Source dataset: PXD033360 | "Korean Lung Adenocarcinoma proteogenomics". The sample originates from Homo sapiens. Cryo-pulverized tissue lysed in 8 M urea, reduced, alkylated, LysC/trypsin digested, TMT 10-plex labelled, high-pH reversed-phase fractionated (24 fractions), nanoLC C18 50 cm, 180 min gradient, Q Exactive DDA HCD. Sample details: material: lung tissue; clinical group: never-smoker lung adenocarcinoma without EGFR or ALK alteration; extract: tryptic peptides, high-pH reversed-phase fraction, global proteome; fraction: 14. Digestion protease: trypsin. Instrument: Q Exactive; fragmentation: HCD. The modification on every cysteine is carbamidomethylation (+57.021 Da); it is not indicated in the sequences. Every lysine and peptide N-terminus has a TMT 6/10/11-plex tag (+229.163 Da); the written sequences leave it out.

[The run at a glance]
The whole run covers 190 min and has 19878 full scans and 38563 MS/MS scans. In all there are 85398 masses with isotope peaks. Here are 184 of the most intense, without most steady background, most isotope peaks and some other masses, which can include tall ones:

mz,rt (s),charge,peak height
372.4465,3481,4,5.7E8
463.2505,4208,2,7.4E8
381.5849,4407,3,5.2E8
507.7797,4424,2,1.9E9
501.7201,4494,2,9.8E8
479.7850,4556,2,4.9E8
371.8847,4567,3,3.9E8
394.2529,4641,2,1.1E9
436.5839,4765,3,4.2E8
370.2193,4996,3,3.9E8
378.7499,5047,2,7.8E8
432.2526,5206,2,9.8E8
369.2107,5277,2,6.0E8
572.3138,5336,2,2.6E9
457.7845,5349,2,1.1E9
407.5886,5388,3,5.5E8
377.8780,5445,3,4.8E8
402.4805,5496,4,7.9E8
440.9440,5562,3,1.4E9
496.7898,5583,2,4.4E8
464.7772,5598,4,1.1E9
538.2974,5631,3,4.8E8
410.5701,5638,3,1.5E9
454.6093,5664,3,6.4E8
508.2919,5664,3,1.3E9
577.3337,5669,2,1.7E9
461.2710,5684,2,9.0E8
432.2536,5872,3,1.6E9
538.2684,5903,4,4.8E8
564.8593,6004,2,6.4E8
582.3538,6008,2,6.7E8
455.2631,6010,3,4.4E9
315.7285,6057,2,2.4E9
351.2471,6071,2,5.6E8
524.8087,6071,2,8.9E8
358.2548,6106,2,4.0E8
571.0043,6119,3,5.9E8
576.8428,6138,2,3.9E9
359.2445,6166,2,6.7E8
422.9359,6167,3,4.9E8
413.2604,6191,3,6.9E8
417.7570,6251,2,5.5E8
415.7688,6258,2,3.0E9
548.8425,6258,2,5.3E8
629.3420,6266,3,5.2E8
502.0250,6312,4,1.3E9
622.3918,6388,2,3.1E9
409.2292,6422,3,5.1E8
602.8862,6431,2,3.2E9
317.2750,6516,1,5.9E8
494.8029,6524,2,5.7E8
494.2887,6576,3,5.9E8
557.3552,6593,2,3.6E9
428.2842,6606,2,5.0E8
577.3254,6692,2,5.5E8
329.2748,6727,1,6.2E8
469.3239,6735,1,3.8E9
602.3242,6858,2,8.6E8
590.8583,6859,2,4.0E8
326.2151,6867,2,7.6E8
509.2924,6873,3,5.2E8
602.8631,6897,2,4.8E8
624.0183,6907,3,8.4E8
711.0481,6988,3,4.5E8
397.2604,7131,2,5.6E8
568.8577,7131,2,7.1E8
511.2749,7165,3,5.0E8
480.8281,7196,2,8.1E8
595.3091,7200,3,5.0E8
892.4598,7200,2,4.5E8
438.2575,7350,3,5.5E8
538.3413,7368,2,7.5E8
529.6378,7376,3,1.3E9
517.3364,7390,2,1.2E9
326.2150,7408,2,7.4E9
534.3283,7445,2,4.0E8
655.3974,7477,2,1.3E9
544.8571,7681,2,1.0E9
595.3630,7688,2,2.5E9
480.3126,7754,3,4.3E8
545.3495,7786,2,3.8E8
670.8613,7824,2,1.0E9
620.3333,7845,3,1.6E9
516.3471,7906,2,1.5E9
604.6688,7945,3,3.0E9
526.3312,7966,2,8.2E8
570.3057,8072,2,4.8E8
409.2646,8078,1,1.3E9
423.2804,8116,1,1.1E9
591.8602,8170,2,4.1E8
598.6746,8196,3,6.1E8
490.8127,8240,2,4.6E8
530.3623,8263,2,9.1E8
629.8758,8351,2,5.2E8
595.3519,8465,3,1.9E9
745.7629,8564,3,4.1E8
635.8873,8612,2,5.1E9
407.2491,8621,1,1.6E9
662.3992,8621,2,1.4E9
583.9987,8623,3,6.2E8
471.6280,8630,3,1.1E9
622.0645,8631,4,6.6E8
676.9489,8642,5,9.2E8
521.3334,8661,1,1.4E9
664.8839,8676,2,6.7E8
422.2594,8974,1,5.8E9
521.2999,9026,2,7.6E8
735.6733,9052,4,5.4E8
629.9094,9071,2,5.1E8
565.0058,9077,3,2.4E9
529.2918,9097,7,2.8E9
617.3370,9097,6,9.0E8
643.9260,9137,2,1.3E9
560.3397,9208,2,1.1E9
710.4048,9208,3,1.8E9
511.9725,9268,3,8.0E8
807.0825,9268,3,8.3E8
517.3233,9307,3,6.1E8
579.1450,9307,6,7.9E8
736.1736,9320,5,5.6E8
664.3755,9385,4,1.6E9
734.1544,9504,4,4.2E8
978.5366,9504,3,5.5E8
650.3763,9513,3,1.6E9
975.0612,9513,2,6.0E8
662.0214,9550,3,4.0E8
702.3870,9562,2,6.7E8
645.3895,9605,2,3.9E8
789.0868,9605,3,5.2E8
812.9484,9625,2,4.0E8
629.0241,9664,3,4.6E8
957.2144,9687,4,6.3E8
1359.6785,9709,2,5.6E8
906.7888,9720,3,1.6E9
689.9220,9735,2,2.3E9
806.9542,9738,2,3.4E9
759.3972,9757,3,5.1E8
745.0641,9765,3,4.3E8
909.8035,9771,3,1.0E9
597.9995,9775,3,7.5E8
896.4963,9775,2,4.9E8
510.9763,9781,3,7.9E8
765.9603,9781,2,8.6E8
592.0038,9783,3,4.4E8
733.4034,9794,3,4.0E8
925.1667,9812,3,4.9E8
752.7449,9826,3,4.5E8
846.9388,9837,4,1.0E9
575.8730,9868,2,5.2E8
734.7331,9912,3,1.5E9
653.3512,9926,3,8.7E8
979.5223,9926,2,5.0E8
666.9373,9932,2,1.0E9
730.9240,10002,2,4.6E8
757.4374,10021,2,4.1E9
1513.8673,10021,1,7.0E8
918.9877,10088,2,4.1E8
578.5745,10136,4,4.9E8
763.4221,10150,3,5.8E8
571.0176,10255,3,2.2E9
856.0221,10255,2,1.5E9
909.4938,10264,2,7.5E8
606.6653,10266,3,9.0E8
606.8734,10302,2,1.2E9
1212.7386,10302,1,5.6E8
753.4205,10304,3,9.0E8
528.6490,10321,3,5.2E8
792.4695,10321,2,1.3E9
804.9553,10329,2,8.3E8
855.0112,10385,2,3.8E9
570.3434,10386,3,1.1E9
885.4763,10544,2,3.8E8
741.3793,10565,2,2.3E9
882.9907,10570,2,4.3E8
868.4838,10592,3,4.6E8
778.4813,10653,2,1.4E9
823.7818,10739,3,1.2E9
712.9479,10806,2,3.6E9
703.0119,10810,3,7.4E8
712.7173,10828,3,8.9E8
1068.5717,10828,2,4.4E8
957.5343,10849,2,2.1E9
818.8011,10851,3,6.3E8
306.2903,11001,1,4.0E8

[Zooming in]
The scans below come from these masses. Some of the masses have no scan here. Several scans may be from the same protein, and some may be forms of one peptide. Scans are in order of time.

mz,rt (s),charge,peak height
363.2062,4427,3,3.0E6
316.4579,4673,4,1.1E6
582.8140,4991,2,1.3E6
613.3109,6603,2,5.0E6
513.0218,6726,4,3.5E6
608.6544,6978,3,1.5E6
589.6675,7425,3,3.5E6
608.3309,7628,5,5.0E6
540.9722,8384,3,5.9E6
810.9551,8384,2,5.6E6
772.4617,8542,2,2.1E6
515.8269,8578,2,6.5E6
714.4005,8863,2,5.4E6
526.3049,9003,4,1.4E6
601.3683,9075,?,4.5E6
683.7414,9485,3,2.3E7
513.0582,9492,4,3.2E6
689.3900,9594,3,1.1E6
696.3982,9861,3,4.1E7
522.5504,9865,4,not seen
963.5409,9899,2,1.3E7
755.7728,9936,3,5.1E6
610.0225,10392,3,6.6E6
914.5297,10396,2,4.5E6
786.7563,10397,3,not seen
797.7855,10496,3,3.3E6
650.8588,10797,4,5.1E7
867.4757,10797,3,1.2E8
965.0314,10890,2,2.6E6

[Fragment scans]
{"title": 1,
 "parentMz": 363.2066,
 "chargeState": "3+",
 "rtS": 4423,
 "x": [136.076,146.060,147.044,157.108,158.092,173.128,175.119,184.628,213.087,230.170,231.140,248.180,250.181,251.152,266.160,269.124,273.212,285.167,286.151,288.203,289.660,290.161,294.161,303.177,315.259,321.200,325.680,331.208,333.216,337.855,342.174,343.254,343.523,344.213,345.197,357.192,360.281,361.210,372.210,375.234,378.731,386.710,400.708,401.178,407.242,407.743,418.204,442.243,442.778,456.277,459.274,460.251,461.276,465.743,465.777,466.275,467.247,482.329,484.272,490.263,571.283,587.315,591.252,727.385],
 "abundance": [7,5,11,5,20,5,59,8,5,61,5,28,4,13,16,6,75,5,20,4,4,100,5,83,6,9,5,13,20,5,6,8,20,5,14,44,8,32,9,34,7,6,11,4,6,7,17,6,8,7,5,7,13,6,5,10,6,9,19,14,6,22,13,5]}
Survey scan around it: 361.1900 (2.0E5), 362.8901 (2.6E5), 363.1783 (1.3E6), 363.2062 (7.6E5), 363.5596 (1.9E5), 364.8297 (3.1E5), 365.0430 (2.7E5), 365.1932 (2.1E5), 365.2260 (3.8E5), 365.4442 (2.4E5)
Candidate peptides:
1. DRPDSLR (near certain, 99%)
Protein: Isoform 5 of LIM and senescent cell antigen-like-containing domain protein 1 (LIMS1, P48059-5)
Fragment ions: 230.17 cleaved tag; 175.12 y1; 357.19 b4^2; 375.23 y3; 587.32 y5; 158.09 y1-NH3; 484.27 b2-NH3; 345.20 b1; 490.26 y4; 251.15 b2^2; 400.71 b5^2; 372.21 y6^2; 294.16 y5^2; 157.11 y1-H2O; 288.20 y2

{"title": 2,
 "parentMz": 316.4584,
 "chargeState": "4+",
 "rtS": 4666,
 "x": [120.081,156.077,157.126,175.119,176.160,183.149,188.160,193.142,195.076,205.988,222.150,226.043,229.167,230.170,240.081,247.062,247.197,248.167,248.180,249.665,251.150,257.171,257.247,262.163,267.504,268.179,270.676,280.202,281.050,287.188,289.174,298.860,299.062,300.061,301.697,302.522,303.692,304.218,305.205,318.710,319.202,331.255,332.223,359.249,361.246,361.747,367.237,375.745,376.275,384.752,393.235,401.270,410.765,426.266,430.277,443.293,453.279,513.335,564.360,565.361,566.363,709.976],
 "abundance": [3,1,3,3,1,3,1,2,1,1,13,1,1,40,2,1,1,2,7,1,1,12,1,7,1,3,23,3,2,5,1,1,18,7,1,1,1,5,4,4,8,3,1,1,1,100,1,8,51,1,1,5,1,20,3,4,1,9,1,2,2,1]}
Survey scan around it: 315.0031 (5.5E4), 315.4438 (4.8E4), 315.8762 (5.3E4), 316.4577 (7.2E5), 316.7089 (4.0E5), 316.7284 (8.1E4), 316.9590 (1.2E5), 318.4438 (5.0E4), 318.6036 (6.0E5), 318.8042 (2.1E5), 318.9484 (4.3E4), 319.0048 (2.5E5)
Candidate peptides:
1. GRPPLHK (near certain, 99%)
Protein: Cohesin subunit SA-1 (STAG1, Q8WVM7)
Fragment ions: 376.28 y1; 230.17 cleaved tag; 270.68 b3^2; 426.27 b2-NH3; 222.15 b2^2; 257.17 y2^2; 513.34 y2; 375.75 b5^2; 319.20 b4^2; 262.16 b3-NH3^2; 287.19 b1; 443.29 b2; 359.25 y1-NH3; 410.77 y5^2; 251.15 internal LH

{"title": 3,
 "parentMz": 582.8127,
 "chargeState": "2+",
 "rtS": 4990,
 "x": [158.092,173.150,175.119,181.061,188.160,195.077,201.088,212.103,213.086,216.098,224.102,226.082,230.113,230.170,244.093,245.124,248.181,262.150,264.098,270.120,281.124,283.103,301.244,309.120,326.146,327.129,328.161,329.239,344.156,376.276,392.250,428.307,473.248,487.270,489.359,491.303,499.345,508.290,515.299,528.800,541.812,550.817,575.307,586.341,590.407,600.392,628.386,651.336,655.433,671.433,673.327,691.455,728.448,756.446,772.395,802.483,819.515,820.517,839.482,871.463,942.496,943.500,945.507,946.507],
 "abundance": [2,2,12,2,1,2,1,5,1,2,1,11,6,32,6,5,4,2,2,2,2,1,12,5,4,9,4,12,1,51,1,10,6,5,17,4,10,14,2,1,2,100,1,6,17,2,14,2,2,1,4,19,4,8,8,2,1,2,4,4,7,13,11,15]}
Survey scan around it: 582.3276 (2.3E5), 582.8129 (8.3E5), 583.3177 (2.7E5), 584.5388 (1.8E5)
Candidate peptides:
1. VVAEQM(ox)SR (very likely, 90%)
Protein: Microtubule-actin cross-linking factor 1, isoforms 1/2/3/4/5 (MACF1, Q9UPN3)
Fragment ions: 550.82 parent-CH4SO^2; 230.17 cleaved tag; 628.39 b4; 301.24 a1; 175.12 y1; 329.24 b1; 499.35 b3; 428.31 b2; 772.40 y7-CH4SO; 756.45 b5; 473.25 y4-CH4SO; 245.12 y2-NH3; 673.33 y6-CH4SO; 839.48 b6-CH4SO; 728.45 a5; 158.09 y1-NH3; 262.15 y2; 600.39 a4

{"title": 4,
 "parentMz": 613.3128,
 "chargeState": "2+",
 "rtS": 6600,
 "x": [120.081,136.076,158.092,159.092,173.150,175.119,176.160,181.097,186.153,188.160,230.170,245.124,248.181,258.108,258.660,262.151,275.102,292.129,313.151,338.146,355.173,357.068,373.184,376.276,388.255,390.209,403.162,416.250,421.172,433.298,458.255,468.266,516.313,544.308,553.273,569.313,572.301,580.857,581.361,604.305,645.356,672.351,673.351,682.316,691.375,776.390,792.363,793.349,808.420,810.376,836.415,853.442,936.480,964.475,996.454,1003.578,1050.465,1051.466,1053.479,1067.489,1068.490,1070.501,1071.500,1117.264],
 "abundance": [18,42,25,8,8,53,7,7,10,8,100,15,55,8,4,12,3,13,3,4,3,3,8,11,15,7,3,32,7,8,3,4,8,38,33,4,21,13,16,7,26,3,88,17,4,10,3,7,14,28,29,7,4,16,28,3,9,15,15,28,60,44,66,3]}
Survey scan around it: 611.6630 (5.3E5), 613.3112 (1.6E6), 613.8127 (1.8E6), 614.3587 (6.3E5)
Candidate peptides:
1. WQEYQSR (near certain, 99%)
Protein: Microtubule-actin cross-linking factor 1, isoforms 1/2/3/4/5 (MACF1, Q9UPN3)
Fragment ions: 230.17 cleaved tag; 673.35 b3; 175.12 y1; 136.08 immonium Y; 544.31 b2; 553.27 y4; 416.25 b1; 836.42 b4; 810.38 y6; 645.36 a3; 158.09 y1-NH3; 682.32 y5; 964.48 b5; 245.12 y2-NH3; 388.26 a1; 808.42 a4; 292.13 internal YQ; 262.15 y2; 373.18 y3-NH3; 516.31 a2; 258.11 internal QE; 159.09 immonium W; 421.17 internal QEY; 604.31 parent-H2O^2; 793.35 y6-NH3; 390.21 y3; 936.48 a5; 792.36 y6-H2O; 403.16 internal QEY-H2O

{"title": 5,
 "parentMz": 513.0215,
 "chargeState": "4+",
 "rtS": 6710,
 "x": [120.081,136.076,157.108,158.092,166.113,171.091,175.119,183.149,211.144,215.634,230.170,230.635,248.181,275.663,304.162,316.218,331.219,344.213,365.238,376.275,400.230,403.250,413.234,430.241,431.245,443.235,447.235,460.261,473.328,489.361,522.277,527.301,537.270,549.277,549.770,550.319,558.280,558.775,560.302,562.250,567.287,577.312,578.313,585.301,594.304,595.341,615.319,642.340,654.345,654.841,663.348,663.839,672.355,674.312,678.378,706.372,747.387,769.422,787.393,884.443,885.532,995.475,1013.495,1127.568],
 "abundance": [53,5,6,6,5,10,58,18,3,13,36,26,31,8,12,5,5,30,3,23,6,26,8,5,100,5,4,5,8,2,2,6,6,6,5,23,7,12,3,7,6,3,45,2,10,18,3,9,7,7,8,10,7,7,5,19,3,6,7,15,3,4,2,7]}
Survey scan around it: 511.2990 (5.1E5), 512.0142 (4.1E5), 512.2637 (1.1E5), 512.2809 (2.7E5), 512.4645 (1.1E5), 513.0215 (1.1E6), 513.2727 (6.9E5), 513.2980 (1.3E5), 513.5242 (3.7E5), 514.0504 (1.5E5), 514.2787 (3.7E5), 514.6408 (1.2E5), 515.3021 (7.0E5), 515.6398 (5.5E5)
Candidate peptides:
1. NSFQPISSLRDDERR (near certain, 99%)
Protein: RNA-binding protein 10 (RBM10, P98175)
Fragment ions: 431.25 b2; 175.12 y1; 120.08 immonium F; 578.31 b3; 230.17 cleaved tag; 344.21 b1; 230.64 y3^2; 403.25 a2; 550.32 a3; 706.37 b4; 183.15 internal PI-CO; 558.78 y9-NH3^2; 663.84 y11-NH3^2; 413.23 b2-H2O; 663.35 y11-H2O^2; 672.36 y11^2; 558.28 y9-H2O^2; 157.11 y1-H2O; 158.09 y1-NH3; 567.29 y9^2; 443.24 y3-NH3; 316.22 a1; 460.26 y3; 166.11 y2^2; 331.22 y2; 678.38 a4; 211.14 internal PI; 560.30 b3-H2O; 615.32 y10-NH3^2

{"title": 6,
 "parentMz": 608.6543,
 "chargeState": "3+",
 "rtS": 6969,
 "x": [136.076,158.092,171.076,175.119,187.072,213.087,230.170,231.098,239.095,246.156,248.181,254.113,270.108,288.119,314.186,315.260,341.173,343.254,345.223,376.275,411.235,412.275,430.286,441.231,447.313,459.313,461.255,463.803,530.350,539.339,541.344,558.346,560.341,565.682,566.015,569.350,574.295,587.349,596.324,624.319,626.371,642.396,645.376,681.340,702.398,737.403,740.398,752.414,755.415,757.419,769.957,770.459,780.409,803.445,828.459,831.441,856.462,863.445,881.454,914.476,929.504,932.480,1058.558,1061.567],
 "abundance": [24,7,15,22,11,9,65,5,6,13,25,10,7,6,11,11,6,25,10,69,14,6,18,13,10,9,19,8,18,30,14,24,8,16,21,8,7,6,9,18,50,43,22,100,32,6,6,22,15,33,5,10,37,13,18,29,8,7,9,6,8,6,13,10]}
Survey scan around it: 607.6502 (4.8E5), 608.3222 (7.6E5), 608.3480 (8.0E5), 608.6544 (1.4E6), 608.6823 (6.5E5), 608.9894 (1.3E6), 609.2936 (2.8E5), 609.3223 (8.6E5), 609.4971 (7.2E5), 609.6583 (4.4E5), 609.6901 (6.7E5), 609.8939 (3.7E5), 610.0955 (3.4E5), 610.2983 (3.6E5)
Candidate peptides:
1. GSSYGVTSTESYK (near certain, 99%)
Protein: RNA-binding protein 10 (RBM10, P98175)
Fragment ions: 681.34 b5; 376.28 y1; 230.17 cleaved tag; 626.37 y3; 780.41 b6; 539.34 y2; 136.08 immonium Y; 752.41 a6; 461.26 b3; 624.32 b4; 755.42 y4; 596.32 a4; 881.45 b7; 856.46 y5; 863.45 b7-H2O; 737.40 y4-H2O

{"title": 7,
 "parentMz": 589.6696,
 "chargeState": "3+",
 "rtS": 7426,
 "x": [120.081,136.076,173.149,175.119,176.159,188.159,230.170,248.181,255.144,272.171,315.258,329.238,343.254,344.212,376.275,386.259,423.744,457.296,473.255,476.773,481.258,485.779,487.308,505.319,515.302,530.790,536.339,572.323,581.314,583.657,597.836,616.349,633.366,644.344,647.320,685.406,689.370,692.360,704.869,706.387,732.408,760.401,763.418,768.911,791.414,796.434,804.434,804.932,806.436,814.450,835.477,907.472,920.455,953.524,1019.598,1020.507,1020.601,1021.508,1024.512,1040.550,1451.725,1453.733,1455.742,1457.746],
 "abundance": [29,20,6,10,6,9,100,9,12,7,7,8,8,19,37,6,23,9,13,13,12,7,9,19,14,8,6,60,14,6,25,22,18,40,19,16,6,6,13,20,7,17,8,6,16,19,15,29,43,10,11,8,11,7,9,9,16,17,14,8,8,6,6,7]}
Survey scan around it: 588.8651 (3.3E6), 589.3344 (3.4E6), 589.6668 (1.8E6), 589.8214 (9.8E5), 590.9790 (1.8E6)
Candidate peptides:
1. NLDLERYQEK at M+1 (near certain, 99%)
Protein: Microtubule-actin cross-linking factor 1, isoforms 1/2/3/4/5 (MACF1, Q9UPN3)
Fragment ions: 230.17 cleaved tag; 572.32 b3; 376.28 y1; 597.84 y7^2; 616.35 y3-NH3; 136.08 immonium Y; 796.43 y4; 505.32 y2; 344.21 b1; 685.41 b4; 476.77 y5^2; 814.45 b5; 457.30 b2; 487.31 y2-H2O; 485.78 b6^2; 953.52 b6-NH3; 583.66 parent-NH3^3

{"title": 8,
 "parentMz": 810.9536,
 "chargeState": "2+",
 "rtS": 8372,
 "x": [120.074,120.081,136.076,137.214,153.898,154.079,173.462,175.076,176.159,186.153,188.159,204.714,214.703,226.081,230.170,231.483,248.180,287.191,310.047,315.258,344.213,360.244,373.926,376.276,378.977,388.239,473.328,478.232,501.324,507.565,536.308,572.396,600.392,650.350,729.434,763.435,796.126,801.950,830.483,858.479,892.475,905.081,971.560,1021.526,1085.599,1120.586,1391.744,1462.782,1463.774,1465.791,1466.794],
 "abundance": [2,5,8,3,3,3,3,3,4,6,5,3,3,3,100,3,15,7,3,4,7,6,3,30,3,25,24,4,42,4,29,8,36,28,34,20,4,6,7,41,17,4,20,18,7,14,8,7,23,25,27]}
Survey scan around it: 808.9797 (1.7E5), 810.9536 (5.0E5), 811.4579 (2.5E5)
Candidate peptides:
1. GTLVEEINCK (near certain, 99%)
Protein: Microtubule-actin cross-linking factor 1, isoforms 1/2/3/4/5 (MACF1, Q9UPN3)
Fragment ions: 230.17 cleaved tag; 501.32 b3; 858.48 b6; 600.39 b4; 729.43 b5; 376.28 y1; 536.31 y2; 650.35 y3; 388.24 b2; 473.33 a3; 763.44 y4; 971.56 b7; 1021.53 y6; 892.48 y5; 1120.59 y7; 572.40 a4; 287.19 b1; 1085.60 b8; 830.48 a6; 360.24 a2; 801.95 parent-H2O^2

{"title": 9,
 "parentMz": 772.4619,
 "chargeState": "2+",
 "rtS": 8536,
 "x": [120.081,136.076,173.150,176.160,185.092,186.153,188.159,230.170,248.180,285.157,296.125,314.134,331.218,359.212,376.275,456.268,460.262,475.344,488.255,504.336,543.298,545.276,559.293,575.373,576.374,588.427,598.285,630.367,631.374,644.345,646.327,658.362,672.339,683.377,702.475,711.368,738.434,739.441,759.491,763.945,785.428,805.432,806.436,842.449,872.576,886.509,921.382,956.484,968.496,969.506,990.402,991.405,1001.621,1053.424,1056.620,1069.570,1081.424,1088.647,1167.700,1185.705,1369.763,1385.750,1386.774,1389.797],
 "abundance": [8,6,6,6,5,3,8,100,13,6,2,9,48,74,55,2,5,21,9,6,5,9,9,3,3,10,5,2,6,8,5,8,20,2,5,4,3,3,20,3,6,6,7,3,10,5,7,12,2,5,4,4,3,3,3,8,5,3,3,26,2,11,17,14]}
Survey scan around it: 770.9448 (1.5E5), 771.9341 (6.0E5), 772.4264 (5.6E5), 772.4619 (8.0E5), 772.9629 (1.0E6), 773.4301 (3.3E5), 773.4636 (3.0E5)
Candidate peptides:
1. EPSEIGNLVK (near certain, 99%)
Protein: Microtubule-actin cross-linking factor 1, isoforms 1/2/3/4/5 (MACF1, Q9UPN3)
Fragment ions: 230.17 cleaved tag; 359.21 b1; 376.28 y1; 331.22 a1; 1185.71 y9; 475.34 y2; 759.49 y5; 672.34 b4; 956.48 b7; 872.58 y6; 588.43 y3; 314.13 internal PSE; 1069.57 b8; 644.35 a4; 785.43 b5; 285.16 internal IGN; 598.29 internal PSEIGN; 702.48 y4; 185.09 internal PS; 543.30 b3; 763.95 parent-NH3^2; 842.45 b6; 1088.65 y8; 1001.62 y7; 1167.70 y9-H2O; 296.13 internal PSE-H2O; 456.27 b2

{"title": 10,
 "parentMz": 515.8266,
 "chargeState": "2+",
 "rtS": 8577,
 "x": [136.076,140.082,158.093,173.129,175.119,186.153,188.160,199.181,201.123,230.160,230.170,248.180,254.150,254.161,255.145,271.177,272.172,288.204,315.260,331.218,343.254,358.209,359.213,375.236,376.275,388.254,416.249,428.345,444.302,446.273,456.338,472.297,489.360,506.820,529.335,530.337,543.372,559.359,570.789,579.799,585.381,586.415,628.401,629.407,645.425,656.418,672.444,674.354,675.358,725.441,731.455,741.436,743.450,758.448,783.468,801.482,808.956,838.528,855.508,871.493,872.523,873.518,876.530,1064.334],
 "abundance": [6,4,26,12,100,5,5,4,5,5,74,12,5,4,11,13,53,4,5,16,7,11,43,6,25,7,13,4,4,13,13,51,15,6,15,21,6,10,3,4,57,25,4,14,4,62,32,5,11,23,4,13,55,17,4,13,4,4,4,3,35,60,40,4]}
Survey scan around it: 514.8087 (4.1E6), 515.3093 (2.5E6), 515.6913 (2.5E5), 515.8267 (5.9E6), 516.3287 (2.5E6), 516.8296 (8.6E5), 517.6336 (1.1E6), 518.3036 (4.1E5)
Candidate peptides:
1. ELLASLR (near certain, 99%)
Protein: FAS-associated death domain protein (FADD, Q13158)
Fragment ions: 175.12 y1; 230.17 cleaved tag; 656.42 b4; 585.38 b3; 743.45 b5; 472.30 b2; 359.21 b1; 672.44 y6; 158.09 y1-NH3; 725.44 b5-H2O; 331.22 a1; 446.27 y4; 271.18 y2-NH3; 173.13 internal SL-CO; 358.21 y3-NH3; 559.36 y5; 506.82 parent-H2O^2; 375.24 y3; 201.12 internal SL; 838.53 b6-H2O; 288.20 y2; 444.30 a2

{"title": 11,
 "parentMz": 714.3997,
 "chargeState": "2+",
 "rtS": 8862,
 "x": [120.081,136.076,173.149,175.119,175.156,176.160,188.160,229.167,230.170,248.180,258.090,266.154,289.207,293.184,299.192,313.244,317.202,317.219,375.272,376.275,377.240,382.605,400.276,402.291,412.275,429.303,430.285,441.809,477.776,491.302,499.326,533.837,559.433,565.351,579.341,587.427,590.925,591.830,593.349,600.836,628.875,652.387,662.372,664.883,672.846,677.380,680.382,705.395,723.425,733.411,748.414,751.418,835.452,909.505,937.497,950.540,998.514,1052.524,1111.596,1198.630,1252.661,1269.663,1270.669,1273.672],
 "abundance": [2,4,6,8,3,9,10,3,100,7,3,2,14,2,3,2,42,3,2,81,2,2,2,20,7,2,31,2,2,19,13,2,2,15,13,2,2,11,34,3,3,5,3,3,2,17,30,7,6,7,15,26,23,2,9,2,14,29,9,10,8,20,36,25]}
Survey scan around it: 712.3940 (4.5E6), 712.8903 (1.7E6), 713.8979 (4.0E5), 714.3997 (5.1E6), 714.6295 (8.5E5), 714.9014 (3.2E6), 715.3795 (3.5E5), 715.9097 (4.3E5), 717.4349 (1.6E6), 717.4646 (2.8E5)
Candidate peptides:
1. SLYSAWDK (near certain, 99%)
Protein: Methanethiol oxidase (SELENBP1, Q13228)
Fragment ions: 230.17 cleaved tag; 376.28 y1; 317.20 b1; 593.35 b3; 430.29 b2; 680.38 b4; 1052.52 b7; 751.42 b5; 835.45 y5; 402.29 a2; 491.30 y2; 677.38 y3; 565.35 a3; 748.41 y4; 998.51 y6; 289.21 a1; 1111.60 y7; 937.50 b6; 705.40 parent-H2O^2; 412.28 b2-H2O; 733.41 b5-H2O; 723.43 a5; 652.39 a4; 136.08 immonium Y; 662.37 b4-H2O; 909.51 a6

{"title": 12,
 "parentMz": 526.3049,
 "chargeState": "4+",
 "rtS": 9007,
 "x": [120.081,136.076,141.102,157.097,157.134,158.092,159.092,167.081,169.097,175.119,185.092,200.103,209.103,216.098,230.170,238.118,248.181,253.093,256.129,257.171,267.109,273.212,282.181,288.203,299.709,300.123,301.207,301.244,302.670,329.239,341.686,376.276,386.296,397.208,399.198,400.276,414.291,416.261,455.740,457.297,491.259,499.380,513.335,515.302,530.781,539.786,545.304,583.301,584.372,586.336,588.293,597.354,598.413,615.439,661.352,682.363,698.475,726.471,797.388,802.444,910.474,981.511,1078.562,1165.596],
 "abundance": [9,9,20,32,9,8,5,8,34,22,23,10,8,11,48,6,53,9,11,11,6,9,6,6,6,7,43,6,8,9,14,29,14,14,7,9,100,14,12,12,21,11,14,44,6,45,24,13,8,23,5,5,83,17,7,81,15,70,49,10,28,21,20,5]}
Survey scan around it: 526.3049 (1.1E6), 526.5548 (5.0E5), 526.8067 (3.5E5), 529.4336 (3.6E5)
Candidate peptides:
1. ALIAQLPSPAIDHEQLR at M+1 (near certain, 99%)
Protein: Microtubule-actin cross-linking factor 1, isoforms 1/2/3/4/5 (MACF1, Q9UPN3)
Fragment ions: 414.29 b2; 598.41 b4; 682.36 y5; 726.47 b5; 797.39 y6; 230.17 cleaved tag; 539.79 y9^2; 301.21 b1; 169.10 internal PA; 157.10 internal PS-CO; 910.47 y7; 545.30 y4; 185.09 internal PS; 175.12 y1; 981.51 y8; 491.26 y8^2; 1078.56 y9; 141.10 internal PA-CO; 698.48 a5; 397.21 internal PAID; 416.26 y3; 386.30 a2; 341.69 y5^2; 583.30 y10^2; 455.74 y7^2; 499.38 a3; 256.13 internal SPA; 200.10 internal AQ; 273.21 a1; 253.09 internal DH; 158.09 y1-NH3; 167.08 internal PS-H2O; 399.20 y6^2; 282.18 internal PAI; 288.20 y2; 530.78 y9-H2O^2; 238.12 internal SPA-H2O; 267.11 internal HE; 1165.60 y10

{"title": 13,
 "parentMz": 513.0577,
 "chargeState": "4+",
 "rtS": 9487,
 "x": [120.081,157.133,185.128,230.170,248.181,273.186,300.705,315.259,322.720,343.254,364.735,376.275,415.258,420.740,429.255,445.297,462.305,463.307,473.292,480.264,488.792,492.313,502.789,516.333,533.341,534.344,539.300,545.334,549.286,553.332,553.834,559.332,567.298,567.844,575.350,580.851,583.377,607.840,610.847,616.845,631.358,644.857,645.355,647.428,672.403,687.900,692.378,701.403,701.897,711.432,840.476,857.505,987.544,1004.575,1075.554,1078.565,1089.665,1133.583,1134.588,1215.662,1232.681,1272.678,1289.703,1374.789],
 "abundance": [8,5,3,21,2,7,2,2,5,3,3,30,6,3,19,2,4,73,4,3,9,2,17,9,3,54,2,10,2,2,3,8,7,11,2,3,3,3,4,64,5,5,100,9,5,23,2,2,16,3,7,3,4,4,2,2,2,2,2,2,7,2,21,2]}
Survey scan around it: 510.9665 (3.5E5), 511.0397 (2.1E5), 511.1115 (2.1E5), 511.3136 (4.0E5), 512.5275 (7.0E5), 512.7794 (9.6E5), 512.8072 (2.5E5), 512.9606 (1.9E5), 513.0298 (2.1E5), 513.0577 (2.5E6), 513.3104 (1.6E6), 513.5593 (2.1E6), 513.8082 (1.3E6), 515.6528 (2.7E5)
Candidate peptides:
1. ITRQEFIDGILASK (near certain, 99%)
Protein: Microtubule-actin cross-linking factor 1, isoforms 1/2/3/4/5 (MACF1, Q9UPN3)
Fragment ions: 645.36 b9^2; 463.31 y2; 616.85 b8^2; 534.34 y3; 376.28 y1; 230.17 cleaved tag; 1289.70 b9; 429.26 b5^2; 502.79 b6^2; 701.90 b10^2; 516.33 y3-H2O; 647.43 y4; 120.08 immonium F; 559.33 b7^2; 1232.68 b8; 840.48 b5-NH3; 157.13 internal LA-CO; 1004.58 b6; 987.54 b6-NH3; 343.25 b1; 711.43 b4-NH3; 364.74 b4^2; 607.84 b8-H2O^2; 185.13 internal LA; 857.51 b5; 420.74 b5-NH3^2; 583.38 b3-NH3; 445.30 y2-H2O; 1215.66 b8-NH3; 315.26 a1; 300.71 b3^2; 1272.68 b9-NH3

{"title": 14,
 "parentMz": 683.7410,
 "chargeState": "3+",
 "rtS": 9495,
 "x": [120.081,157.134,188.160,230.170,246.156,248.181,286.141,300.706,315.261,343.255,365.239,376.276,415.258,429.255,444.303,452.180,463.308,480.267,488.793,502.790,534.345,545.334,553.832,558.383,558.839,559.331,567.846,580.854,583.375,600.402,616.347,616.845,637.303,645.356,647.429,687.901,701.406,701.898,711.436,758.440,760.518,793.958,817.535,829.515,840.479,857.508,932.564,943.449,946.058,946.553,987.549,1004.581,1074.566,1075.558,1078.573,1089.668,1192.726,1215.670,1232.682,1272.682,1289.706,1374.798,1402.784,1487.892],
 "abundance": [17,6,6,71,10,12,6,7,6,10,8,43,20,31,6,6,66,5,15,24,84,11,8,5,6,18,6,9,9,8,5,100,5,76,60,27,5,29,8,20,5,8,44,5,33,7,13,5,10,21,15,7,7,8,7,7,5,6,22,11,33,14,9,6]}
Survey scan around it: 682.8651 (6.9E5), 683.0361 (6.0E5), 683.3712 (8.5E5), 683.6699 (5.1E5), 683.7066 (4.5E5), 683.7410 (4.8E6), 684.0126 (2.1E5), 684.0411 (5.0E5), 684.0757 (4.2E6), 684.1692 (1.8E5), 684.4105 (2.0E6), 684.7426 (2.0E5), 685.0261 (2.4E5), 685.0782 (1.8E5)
Same neutral mass as scan 13, in a different charge state and at about the same time. Shared peaks include that scan's b8^2, b9, b9^2, b10^2, y1, y2, y3 and y4.
Candidate peptides:
1. ITRQEFIDGILASK (near certain, 99%)
Protein: Microtubule-actin cross-linking factor 1, isoforms 1/2/3/4/5 (MACF1, Q9UPN3)
Fragment ions: 616.85 b8^2; 534.35 y3; 645.36 b9^2; 230.17 cleaved tag; 463.31 y2; 647.43 y4; 817.54 y6; 376.28 y1; 1289.71 b9; 840.48 b5-NH3; 429.26 b5^2; 701.90 b10^2; 502.79 b6^2; 1232.68 b8; 758.44 b11^2; 559.33 b7^2; 120.08 immonium F; 987.55 b6-NH3; 1374.80 a10; 932.56 y7; 1272.68 b9-NH3; 343.26 b1; 1402.78 b10; 583.38 b3-NH3; 711.44 b4-NH3; 600.40 b3; 793.96 b12^2; 857.51 b5; 1004.58 b6; 300.71 b3^2; 315.26 a1; 286.14 internal IDG; 444.30 b2; 760.52 y5; 829.52 a5

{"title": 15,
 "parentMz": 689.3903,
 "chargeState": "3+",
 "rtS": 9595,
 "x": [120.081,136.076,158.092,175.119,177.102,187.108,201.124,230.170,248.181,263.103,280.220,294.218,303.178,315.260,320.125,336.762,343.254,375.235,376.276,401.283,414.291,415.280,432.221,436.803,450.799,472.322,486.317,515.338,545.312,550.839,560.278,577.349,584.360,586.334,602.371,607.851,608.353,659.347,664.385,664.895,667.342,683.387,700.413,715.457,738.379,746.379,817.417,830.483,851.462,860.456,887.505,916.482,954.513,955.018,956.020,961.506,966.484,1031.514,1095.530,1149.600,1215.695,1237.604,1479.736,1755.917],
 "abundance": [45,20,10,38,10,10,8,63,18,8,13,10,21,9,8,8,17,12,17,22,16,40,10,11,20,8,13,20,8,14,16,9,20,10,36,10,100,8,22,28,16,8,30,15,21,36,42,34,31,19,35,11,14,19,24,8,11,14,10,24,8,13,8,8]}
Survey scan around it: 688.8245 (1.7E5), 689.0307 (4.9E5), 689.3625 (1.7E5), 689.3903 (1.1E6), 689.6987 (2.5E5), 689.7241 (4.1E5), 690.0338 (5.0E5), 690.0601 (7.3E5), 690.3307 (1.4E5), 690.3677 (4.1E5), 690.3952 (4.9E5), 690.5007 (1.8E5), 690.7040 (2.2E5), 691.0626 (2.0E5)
Candidate peptides:
1. KLEAAEDIAYQ(deam)LSR (near certain, 98%)
Protein: Prohibitin 1 (PHB1, P35232)
Fragment ions: 608.35 b7^2; 230.17 cleaved tag; 415.28 b3^2; 175.12 y1; 851.46 y7; 700.41 b9^2; 664.90 b8^2; 738.38 y6; 450.80 b4^2; 136.08 immonium Y; 667.34 y5; 550.84 b6^2; 1237.60 y11; 486.32 b5^2; 375.24 y3; 966.48 y8; 294.22 b1^2; 158.09 y1-NH3; 1095.53 y9; 1215.70 b7; 1479.74 y13; 683.39 parent-H2O^3

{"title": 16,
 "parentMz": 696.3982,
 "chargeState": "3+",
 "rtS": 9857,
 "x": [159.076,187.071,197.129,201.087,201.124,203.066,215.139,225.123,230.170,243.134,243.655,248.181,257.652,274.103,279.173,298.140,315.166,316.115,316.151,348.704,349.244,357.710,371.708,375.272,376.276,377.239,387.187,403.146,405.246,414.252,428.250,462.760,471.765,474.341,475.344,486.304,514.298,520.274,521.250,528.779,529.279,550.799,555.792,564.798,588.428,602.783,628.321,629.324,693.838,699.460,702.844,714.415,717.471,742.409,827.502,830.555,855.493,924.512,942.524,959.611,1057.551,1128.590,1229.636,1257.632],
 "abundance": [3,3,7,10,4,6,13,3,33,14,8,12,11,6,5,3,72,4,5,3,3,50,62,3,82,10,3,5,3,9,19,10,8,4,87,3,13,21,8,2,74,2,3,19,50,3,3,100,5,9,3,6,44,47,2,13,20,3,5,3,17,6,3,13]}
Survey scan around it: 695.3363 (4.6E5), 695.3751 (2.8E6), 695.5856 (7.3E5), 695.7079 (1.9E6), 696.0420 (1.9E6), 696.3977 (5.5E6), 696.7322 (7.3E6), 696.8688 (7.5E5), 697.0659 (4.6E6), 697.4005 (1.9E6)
Candidate peptides:
1. FHDIISDAEIEIVK (near certain, 99%)
Protein: Prolyl 4-hydroxylase subunit alpha-1 (P4HA1, P13674)
Fragment ions: 629.32 b3; 475.34 y2; 376.28 y1; 529.28 b7^2; 315.17 b3^2; 371.71 b4^2; 588.43 y3; 742.41 b4; 717.47 y4; 230.17 cleaved tag; 520.27 b7-H2O^2; 855.49 b5; 428.25 b5^2; 564.80 b8^2; 1057.55 b7; 243.13 internal EI; 514.30 b2; 830.56 y5; 215.14 internal EI-CO; 1257.63 b9; 257.65 b2^2; 377.24 b1; 201.09 internal AE; 462.76 b6-H2O^2; 699.46 y4-H2O; 471.77 b6^2; 274.10 internal SDA; 1128.59 b8; 203.07 internal SD; 714.42 a4; 403.15 internal SDAE; 316.15 internal ISD; 942.52 b6; 201.12 internal IS; 316.12 internal DAE; 349.24 a1; 555.79 b8-H2O^2; 187.07 internal DA; 1229.64 a9; 924.51 b6-H2O; 225.12 internal EI-H2O; 298.14 internal ISD-H2O; 387.19 internal ISDA; 159.08 internal DA-CO; 486.30 a2; 827.50 a5

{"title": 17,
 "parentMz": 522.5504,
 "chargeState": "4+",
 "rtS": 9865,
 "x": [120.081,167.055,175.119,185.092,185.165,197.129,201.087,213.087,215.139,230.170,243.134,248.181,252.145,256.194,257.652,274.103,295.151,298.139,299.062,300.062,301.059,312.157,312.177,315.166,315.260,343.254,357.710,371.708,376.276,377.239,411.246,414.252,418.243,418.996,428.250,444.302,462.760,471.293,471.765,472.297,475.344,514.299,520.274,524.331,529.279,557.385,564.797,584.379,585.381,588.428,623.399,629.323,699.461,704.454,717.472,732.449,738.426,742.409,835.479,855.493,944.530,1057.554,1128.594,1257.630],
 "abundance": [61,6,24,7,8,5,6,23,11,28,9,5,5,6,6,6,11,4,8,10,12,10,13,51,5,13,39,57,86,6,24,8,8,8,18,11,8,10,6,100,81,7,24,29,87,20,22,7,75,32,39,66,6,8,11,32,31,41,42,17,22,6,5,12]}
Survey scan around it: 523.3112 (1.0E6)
The same neutral mass as scan 16, in a different charge state and at about the same time. Shared peaks include that scan's b7^2, b8, b8^2, b9, y1, y2, y3 and y4.
Candidate peptides:
1. FHDIISDAEIEIVK (near certain, 99%)
Protein: Prolyl 4-hydroxylase subunit alpha-1 (P4HA1, P13674)
Fragment ions: 529.28 b7^2; 376.28 y1; 475.34 y2; 629.32 b3; 120.08 immonium F; 371.71 b4^2; 315.17 b3^2; 742.41 b4; 588.43 y3; 230.17 cleaved tag; 520.27 b7-H2O^2; 564.80 b8^2; 428.25 b5^2; 855.49 b5; 1257.63 b9; 717.47 y4; 215.14 internal EI-CO; 471.29 y6-H2O^2; 243.13 internal EI; 462.76 b6-H2O^2; 514.30 b2; 377.24 b1; 201.09 internal AE; 1057.55 b7; 274.10 internal SDA; 471.77 b6^2; 699.46 y4-H2O; 257.65 b2^2; 1128.59 b8
Apparently also in the isolation window: LEIFPDVLVHR (3+), giving 175.12 y1; 312.18 y2; 411.25 y3; 472.30 b2; 524.33 y4; 585.38 b3; 623.40 y5; 732.45 b4; 738.43 y6; 835.48 y7; 944.53 b6

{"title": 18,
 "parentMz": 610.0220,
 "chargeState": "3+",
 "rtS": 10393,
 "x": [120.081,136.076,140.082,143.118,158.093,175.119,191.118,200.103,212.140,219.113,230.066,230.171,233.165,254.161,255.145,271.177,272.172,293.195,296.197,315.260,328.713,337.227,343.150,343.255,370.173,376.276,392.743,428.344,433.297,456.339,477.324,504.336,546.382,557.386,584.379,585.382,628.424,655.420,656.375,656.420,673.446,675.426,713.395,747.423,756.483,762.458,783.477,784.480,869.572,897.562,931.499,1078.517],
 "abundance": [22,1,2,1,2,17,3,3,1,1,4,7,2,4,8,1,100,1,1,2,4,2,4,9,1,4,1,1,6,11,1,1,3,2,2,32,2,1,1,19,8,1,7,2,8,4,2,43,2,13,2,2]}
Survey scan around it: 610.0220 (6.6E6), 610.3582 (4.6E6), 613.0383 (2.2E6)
Candidate peptides:
1. LLEAQLFAGGIVDPR (near certain, 99%)
Protein: Microtubule-actin cross-linking factor 1, isoforms 1/2/3/4/5 (MACF1, Q9UPN3)
Fragment ions: 272.17 y2; 784.48 b5; 585.38 b3; 120.08 immonium F; 656.42 b4; 175.12 y1; 897.56 b6; 456.34 b2; 343.26 b1; 756.48 a5; 255.15 y2-NH3; 230.17 cleaved tag; 713.40 y7; 254.16 y2-H2O; 191.12 internal FA-CO; 200.10 internal AQ; 557.39 a3; 315.26 a1; 158.09 y1-NH3; 869.57 a6; 628.42 a4; 931.50 y9; 370.17 y3-NH3; 656.38 y6; 428.34 a2; 219.11 internal FA

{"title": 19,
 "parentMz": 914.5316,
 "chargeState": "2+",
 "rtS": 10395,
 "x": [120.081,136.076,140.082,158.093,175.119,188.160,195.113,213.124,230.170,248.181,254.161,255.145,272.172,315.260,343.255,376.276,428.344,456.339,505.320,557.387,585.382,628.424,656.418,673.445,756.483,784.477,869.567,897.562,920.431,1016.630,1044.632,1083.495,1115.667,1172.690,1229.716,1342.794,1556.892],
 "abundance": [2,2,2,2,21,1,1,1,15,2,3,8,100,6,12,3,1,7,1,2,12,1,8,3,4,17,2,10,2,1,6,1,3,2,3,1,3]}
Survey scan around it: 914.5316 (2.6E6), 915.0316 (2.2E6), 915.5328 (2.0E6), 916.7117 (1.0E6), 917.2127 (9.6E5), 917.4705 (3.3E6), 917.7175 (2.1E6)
The same neutral mass as scan 18, in a different charge state and at about the same time. Recurring here: scan 18's b1, b2, b3, b4, b5, b6, y1 and y2.
Candidate peptides:
1. LLEAQLFAGGIVDPR (near certain, 99%)
Protein: Microtubule-actin cross-linking factor 1, isoforms 1/2/3/4/5 (MACF1, Q9UPN3)
Fragment ions: 272.17 y2; 175.12 y1; 784.48 b5; 230.17 cleaved tag; 585.38 b3; 343.26 b1; 897.56 b6; 255.15 y2-NH3; 656.42 b4; 456.34 b2; 1044.63 b7; 315.26 a1; 756.48 a5; 254.16 y2-H2O; 1229.72 b10; 1115.67 b8; 1556.89 b13; 557.39 a3; 120.08 immonium F; 158.09 y1-NH3; 869.57 a6; 1172.69 b9; 1016.63 a7; 428.34 a2; 628.42 a4; 1342.79 b11

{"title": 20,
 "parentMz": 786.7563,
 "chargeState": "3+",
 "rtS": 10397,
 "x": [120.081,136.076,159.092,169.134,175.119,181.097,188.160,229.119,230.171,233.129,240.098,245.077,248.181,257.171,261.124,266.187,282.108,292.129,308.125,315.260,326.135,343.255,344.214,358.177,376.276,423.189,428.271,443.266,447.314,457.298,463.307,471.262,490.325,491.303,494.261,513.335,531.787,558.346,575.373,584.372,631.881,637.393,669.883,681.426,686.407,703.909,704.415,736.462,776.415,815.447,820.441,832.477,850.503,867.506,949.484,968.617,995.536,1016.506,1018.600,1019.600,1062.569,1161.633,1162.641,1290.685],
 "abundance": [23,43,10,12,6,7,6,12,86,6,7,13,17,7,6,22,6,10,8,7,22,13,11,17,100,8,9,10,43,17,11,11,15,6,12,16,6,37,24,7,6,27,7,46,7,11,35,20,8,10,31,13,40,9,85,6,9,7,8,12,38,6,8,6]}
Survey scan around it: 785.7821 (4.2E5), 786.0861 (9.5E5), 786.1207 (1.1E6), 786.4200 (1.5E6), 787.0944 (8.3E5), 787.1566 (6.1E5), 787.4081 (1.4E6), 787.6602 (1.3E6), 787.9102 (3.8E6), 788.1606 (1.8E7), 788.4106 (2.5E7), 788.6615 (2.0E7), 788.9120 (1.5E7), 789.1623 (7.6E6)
Candidate peptides:
1. NITFDELVEAYQEQAK at M+2 (near certain, 99%)
Protein: Methionine synthase (MTR, Q99707)
Fragment ions: 376.28 y1; 230.17 cleaved tag; 949.48 b6; 136.08 immonium Y; 447.31 y2; 1062.57 b7; 558.35 b3; 704.42 y4; 820.44 b5; 575.37 y3; 120.08 immonium F; 457.30 b2; 832.48 y5; 245.08 internal DE; 229.12 internal VE; 344.21 b1; 815.45 y5-NH3; 292.13 internal YQ; 995.54 y6; 1162.64 b8 M+1; 686.41 y4-H2O; 1290.69 b9; 1161.63 b8

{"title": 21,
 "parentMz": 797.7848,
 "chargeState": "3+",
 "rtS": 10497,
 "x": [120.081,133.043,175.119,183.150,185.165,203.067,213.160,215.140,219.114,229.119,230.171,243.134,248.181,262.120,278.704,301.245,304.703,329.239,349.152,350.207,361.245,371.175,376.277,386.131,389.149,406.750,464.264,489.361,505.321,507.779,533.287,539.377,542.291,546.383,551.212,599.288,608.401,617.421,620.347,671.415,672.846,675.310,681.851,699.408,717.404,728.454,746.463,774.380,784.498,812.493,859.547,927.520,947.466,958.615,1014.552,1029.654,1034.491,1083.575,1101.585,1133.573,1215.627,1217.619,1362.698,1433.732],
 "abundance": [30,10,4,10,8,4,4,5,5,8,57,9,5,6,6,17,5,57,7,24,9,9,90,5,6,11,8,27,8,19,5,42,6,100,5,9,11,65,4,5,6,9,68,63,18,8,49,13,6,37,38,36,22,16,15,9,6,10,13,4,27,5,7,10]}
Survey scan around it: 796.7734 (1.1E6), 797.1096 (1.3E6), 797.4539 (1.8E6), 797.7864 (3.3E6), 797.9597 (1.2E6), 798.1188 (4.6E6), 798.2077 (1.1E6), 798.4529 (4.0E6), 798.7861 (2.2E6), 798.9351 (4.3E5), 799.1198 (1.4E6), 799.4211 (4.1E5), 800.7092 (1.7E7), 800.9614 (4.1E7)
Candidate peptides:
1. VPLCIDSSNFAVIEAGLK (near certain, 99%)
Protein: Methionine synthase (MTR, Q99707)
Fragment ions: 546.38 y3; 376.28 y1; 617.42 y4; 699.41 b4; 230.17 cleaved tag; 329.24 b1; 746.46 y5; 539.38 b3; 859.55 y6; 812.49 b5; 927.52 b6; 120.08 immonium F; 1215.63 b9; 489.36 y2; 301.25 a1; 958.62 y7; 1014.55 b7; 1101.59 b8; 1083.58 b8-H2O; 133.04 immonium C(cam); 1433.73 b11; 243.13 internal IE; 599.29 internal PLCID; 371.18 internal PLC; 1029.65 y8; 728.45 y5-H2O; 229.12 internal ID; 185.17 internal VI-CO; 349.15 internal SNF; 1362.70 b10; 389.15 internal CID; 784.50 a5; 262.12 internal NF; 671.42 a4; 219.11 internal FA; 215.14 internal IE-CO; 213.16 internal VI; 203.07 internal DS

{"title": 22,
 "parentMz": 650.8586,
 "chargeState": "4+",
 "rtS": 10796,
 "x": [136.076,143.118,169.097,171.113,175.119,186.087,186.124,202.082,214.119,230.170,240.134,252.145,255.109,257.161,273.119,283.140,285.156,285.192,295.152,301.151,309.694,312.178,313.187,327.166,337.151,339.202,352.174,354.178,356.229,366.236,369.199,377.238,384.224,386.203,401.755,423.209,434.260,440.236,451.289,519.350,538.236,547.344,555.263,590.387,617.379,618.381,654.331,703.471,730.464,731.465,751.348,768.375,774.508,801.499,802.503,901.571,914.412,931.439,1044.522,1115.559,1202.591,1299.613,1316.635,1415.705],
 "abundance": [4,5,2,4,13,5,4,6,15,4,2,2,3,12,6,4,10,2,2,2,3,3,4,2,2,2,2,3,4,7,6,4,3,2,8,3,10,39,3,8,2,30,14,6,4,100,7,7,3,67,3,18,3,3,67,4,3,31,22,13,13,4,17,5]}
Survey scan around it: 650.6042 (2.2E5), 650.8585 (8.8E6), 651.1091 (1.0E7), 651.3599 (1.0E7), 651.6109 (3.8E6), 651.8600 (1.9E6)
Candidate peptides:
1. FGLALAVAGGVVNSALYNVDAGHR (near certain, 99%)
Protein: Prohibitin 1 (PHB1, P35232)
Fragment ions: 618.38 b4; 731.47 b5; 802.50 b6; 440.24 y4; 931.44 y8; 547.34 b3; 1044.52 y9; 768.38 y7; 1316.64 y12; 214.12 internal VN; 555.26 y5; 1202.59 y11; 1115.56 y10; 175.12 y1; 434.26 b2; 285.16 internal VAGG; 519.35 a3; 654.33 y6; 703.47 a5; 369.20 y3; 590.39 a4; 273.12 internal NSA; 202.08 internal NS; 1415.71 y13; 186.09 internal AGG; 143.12 internal GL-CO; 171.11 internal GL; 377.24 b1; 230.17 cleaved tag; 136.08 immonium Y; 1299.61 y12-NH3; 901.57 b7; 186.12 internal VN-CO; 283.14 internal VNS-H2O; 313.19 internal VVN; 774.51 a6; 312.18 y2; 423.21 y4-NH3; 751.35 y7-NH3; 255.11 internal NSA-H2O; 914.41 y8-NH3; 386.20 internal NSAL; 538.24 y5-NH3; 301.15 internal VNS; 352.17 y3-NH3; 295.15 y2-NH3

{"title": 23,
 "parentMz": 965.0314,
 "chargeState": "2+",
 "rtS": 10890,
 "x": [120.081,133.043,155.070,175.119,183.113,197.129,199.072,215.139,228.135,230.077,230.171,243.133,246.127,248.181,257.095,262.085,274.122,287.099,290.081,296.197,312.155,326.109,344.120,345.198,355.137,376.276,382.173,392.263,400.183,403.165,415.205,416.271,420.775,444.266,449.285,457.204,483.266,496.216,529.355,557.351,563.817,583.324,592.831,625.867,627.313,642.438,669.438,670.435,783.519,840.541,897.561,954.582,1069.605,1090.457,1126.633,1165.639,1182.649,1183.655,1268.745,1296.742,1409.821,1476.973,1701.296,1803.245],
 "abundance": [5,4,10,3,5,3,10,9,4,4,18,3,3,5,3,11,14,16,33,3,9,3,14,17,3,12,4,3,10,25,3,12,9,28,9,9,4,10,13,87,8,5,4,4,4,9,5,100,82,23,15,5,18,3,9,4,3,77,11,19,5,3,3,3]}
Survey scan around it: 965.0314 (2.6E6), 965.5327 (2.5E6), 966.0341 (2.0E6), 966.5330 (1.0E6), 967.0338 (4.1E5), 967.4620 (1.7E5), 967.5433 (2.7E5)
Candidate peptides:
1. DVLILGGGDGGILCEIV (near certain, 99%)
Protein: Spermine synthase (SMS, P52788)
Fragment ions: 670.44 b4; 557.35 b3; 783.52 b5; 1183.66 b11; 290.08 internal CE; 444.27 b2; 403.17 internal LCE; 840.54 b6; 1296.74 b12; 230.17 cleaved tag; 1069.61 b9; 345.20 b1; 287.10 internal GGGD; 897.56 b7; 274.12 internal LC; 529.36 a3; 416.27 a2; 262.09 internal CE-CO; 1268.75 a12; 642.44 a4; 1126.63 b10; 215.14 internal EI-CO; 1409.82 b13; 954.58 b8; 1165.64 b11-H2O; 133.04 immonium C(cam); 230.08 internal GGD; 228.14 internal LGG; 246.13 internal LC-CO; 243.13 internal EI

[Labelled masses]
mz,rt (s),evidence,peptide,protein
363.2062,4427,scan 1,DRPDSLR,LIMS1
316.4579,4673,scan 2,GRPPLHK,STAG1
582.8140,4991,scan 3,VVAEQM(ox)SR,MACF1
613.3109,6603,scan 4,WQEYQSR,MACF1
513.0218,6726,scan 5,NSFQPISSLRDDERR,RBM10
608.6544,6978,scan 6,GSSYGVTSTESYK,RBM10
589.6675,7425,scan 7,NLDLERYQEK at M+1,MACF1
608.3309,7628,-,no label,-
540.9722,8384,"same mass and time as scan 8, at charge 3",GTLVEEINCK,MACF1
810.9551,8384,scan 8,GTLVEEINCK,MACF1
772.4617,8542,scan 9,EPSEIGNLVK,MACF1
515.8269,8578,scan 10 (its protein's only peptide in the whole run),ELLASLR,FADD (rests on one peptide)
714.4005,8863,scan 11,SLYSAWDK,SELENBP1
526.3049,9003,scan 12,ALIAQLPSPAIDHEQLR at M+1,MACF1
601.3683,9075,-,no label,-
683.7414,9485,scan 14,ITRQEFIDGILASK,MACF1
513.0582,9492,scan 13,ITRQEFIDGILASK,MACF1
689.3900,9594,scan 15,KLEAAEDIAYQ(deam)LSR,PHB1
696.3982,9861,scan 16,FHDIISDAEIEIVK,P4HA1
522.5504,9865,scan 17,FHDIISDAEIEIVK,P4HA1
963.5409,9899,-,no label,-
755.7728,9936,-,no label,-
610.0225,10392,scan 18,LLEAQLFAGGIVDPR,MACF1
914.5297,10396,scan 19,LLEAQLFAGGIVDPR,MACF1
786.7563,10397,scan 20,NITFDELVEAYQEQAK at M+2,MTR
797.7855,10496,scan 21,VPLCIDSSNFAVIEAGLK,MTR
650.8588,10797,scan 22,FGLALAVAGGVVNSALYNVDAGHR,PHB1
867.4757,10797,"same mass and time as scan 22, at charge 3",FGLALAVAGGVVNSALYNVDAGHR,PHB1
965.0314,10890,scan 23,DVLILGGGDGGILCEIV,SMS

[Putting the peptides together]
- Scans 3, 4, 7, 8, 9, 12, 13, 14, 18 and 19: 8 peptides of Microtubule-actin cross-linking factor 1, isoforms 1/2/3/4/5 (MACF1, Q9UPN3). These scans cover residues 316-322, 1226-1233, 1239-1248, 1770-1784, 3961-3970, 4380-4389, 5801-5817 and 7061-7074 of its 7388 residues.
- Scans 5 and 6: 2 peptides of RNA-binding protein 10 (RBM10, P98175). These scans cover residues 671-685 and 903-915 of its 930 residues.
- Scans 15 and 22: 2 peptides of Prohibitin 1 (PHB1, P35232). These scans cover residues 12-35 and 240-253 of its 272 residues.
- Scans 20 and 21: 2 peptides of Methionine synthase (MTR, Q99707). These scans cover residues 166-181 and 444-461 of its 1265 residues.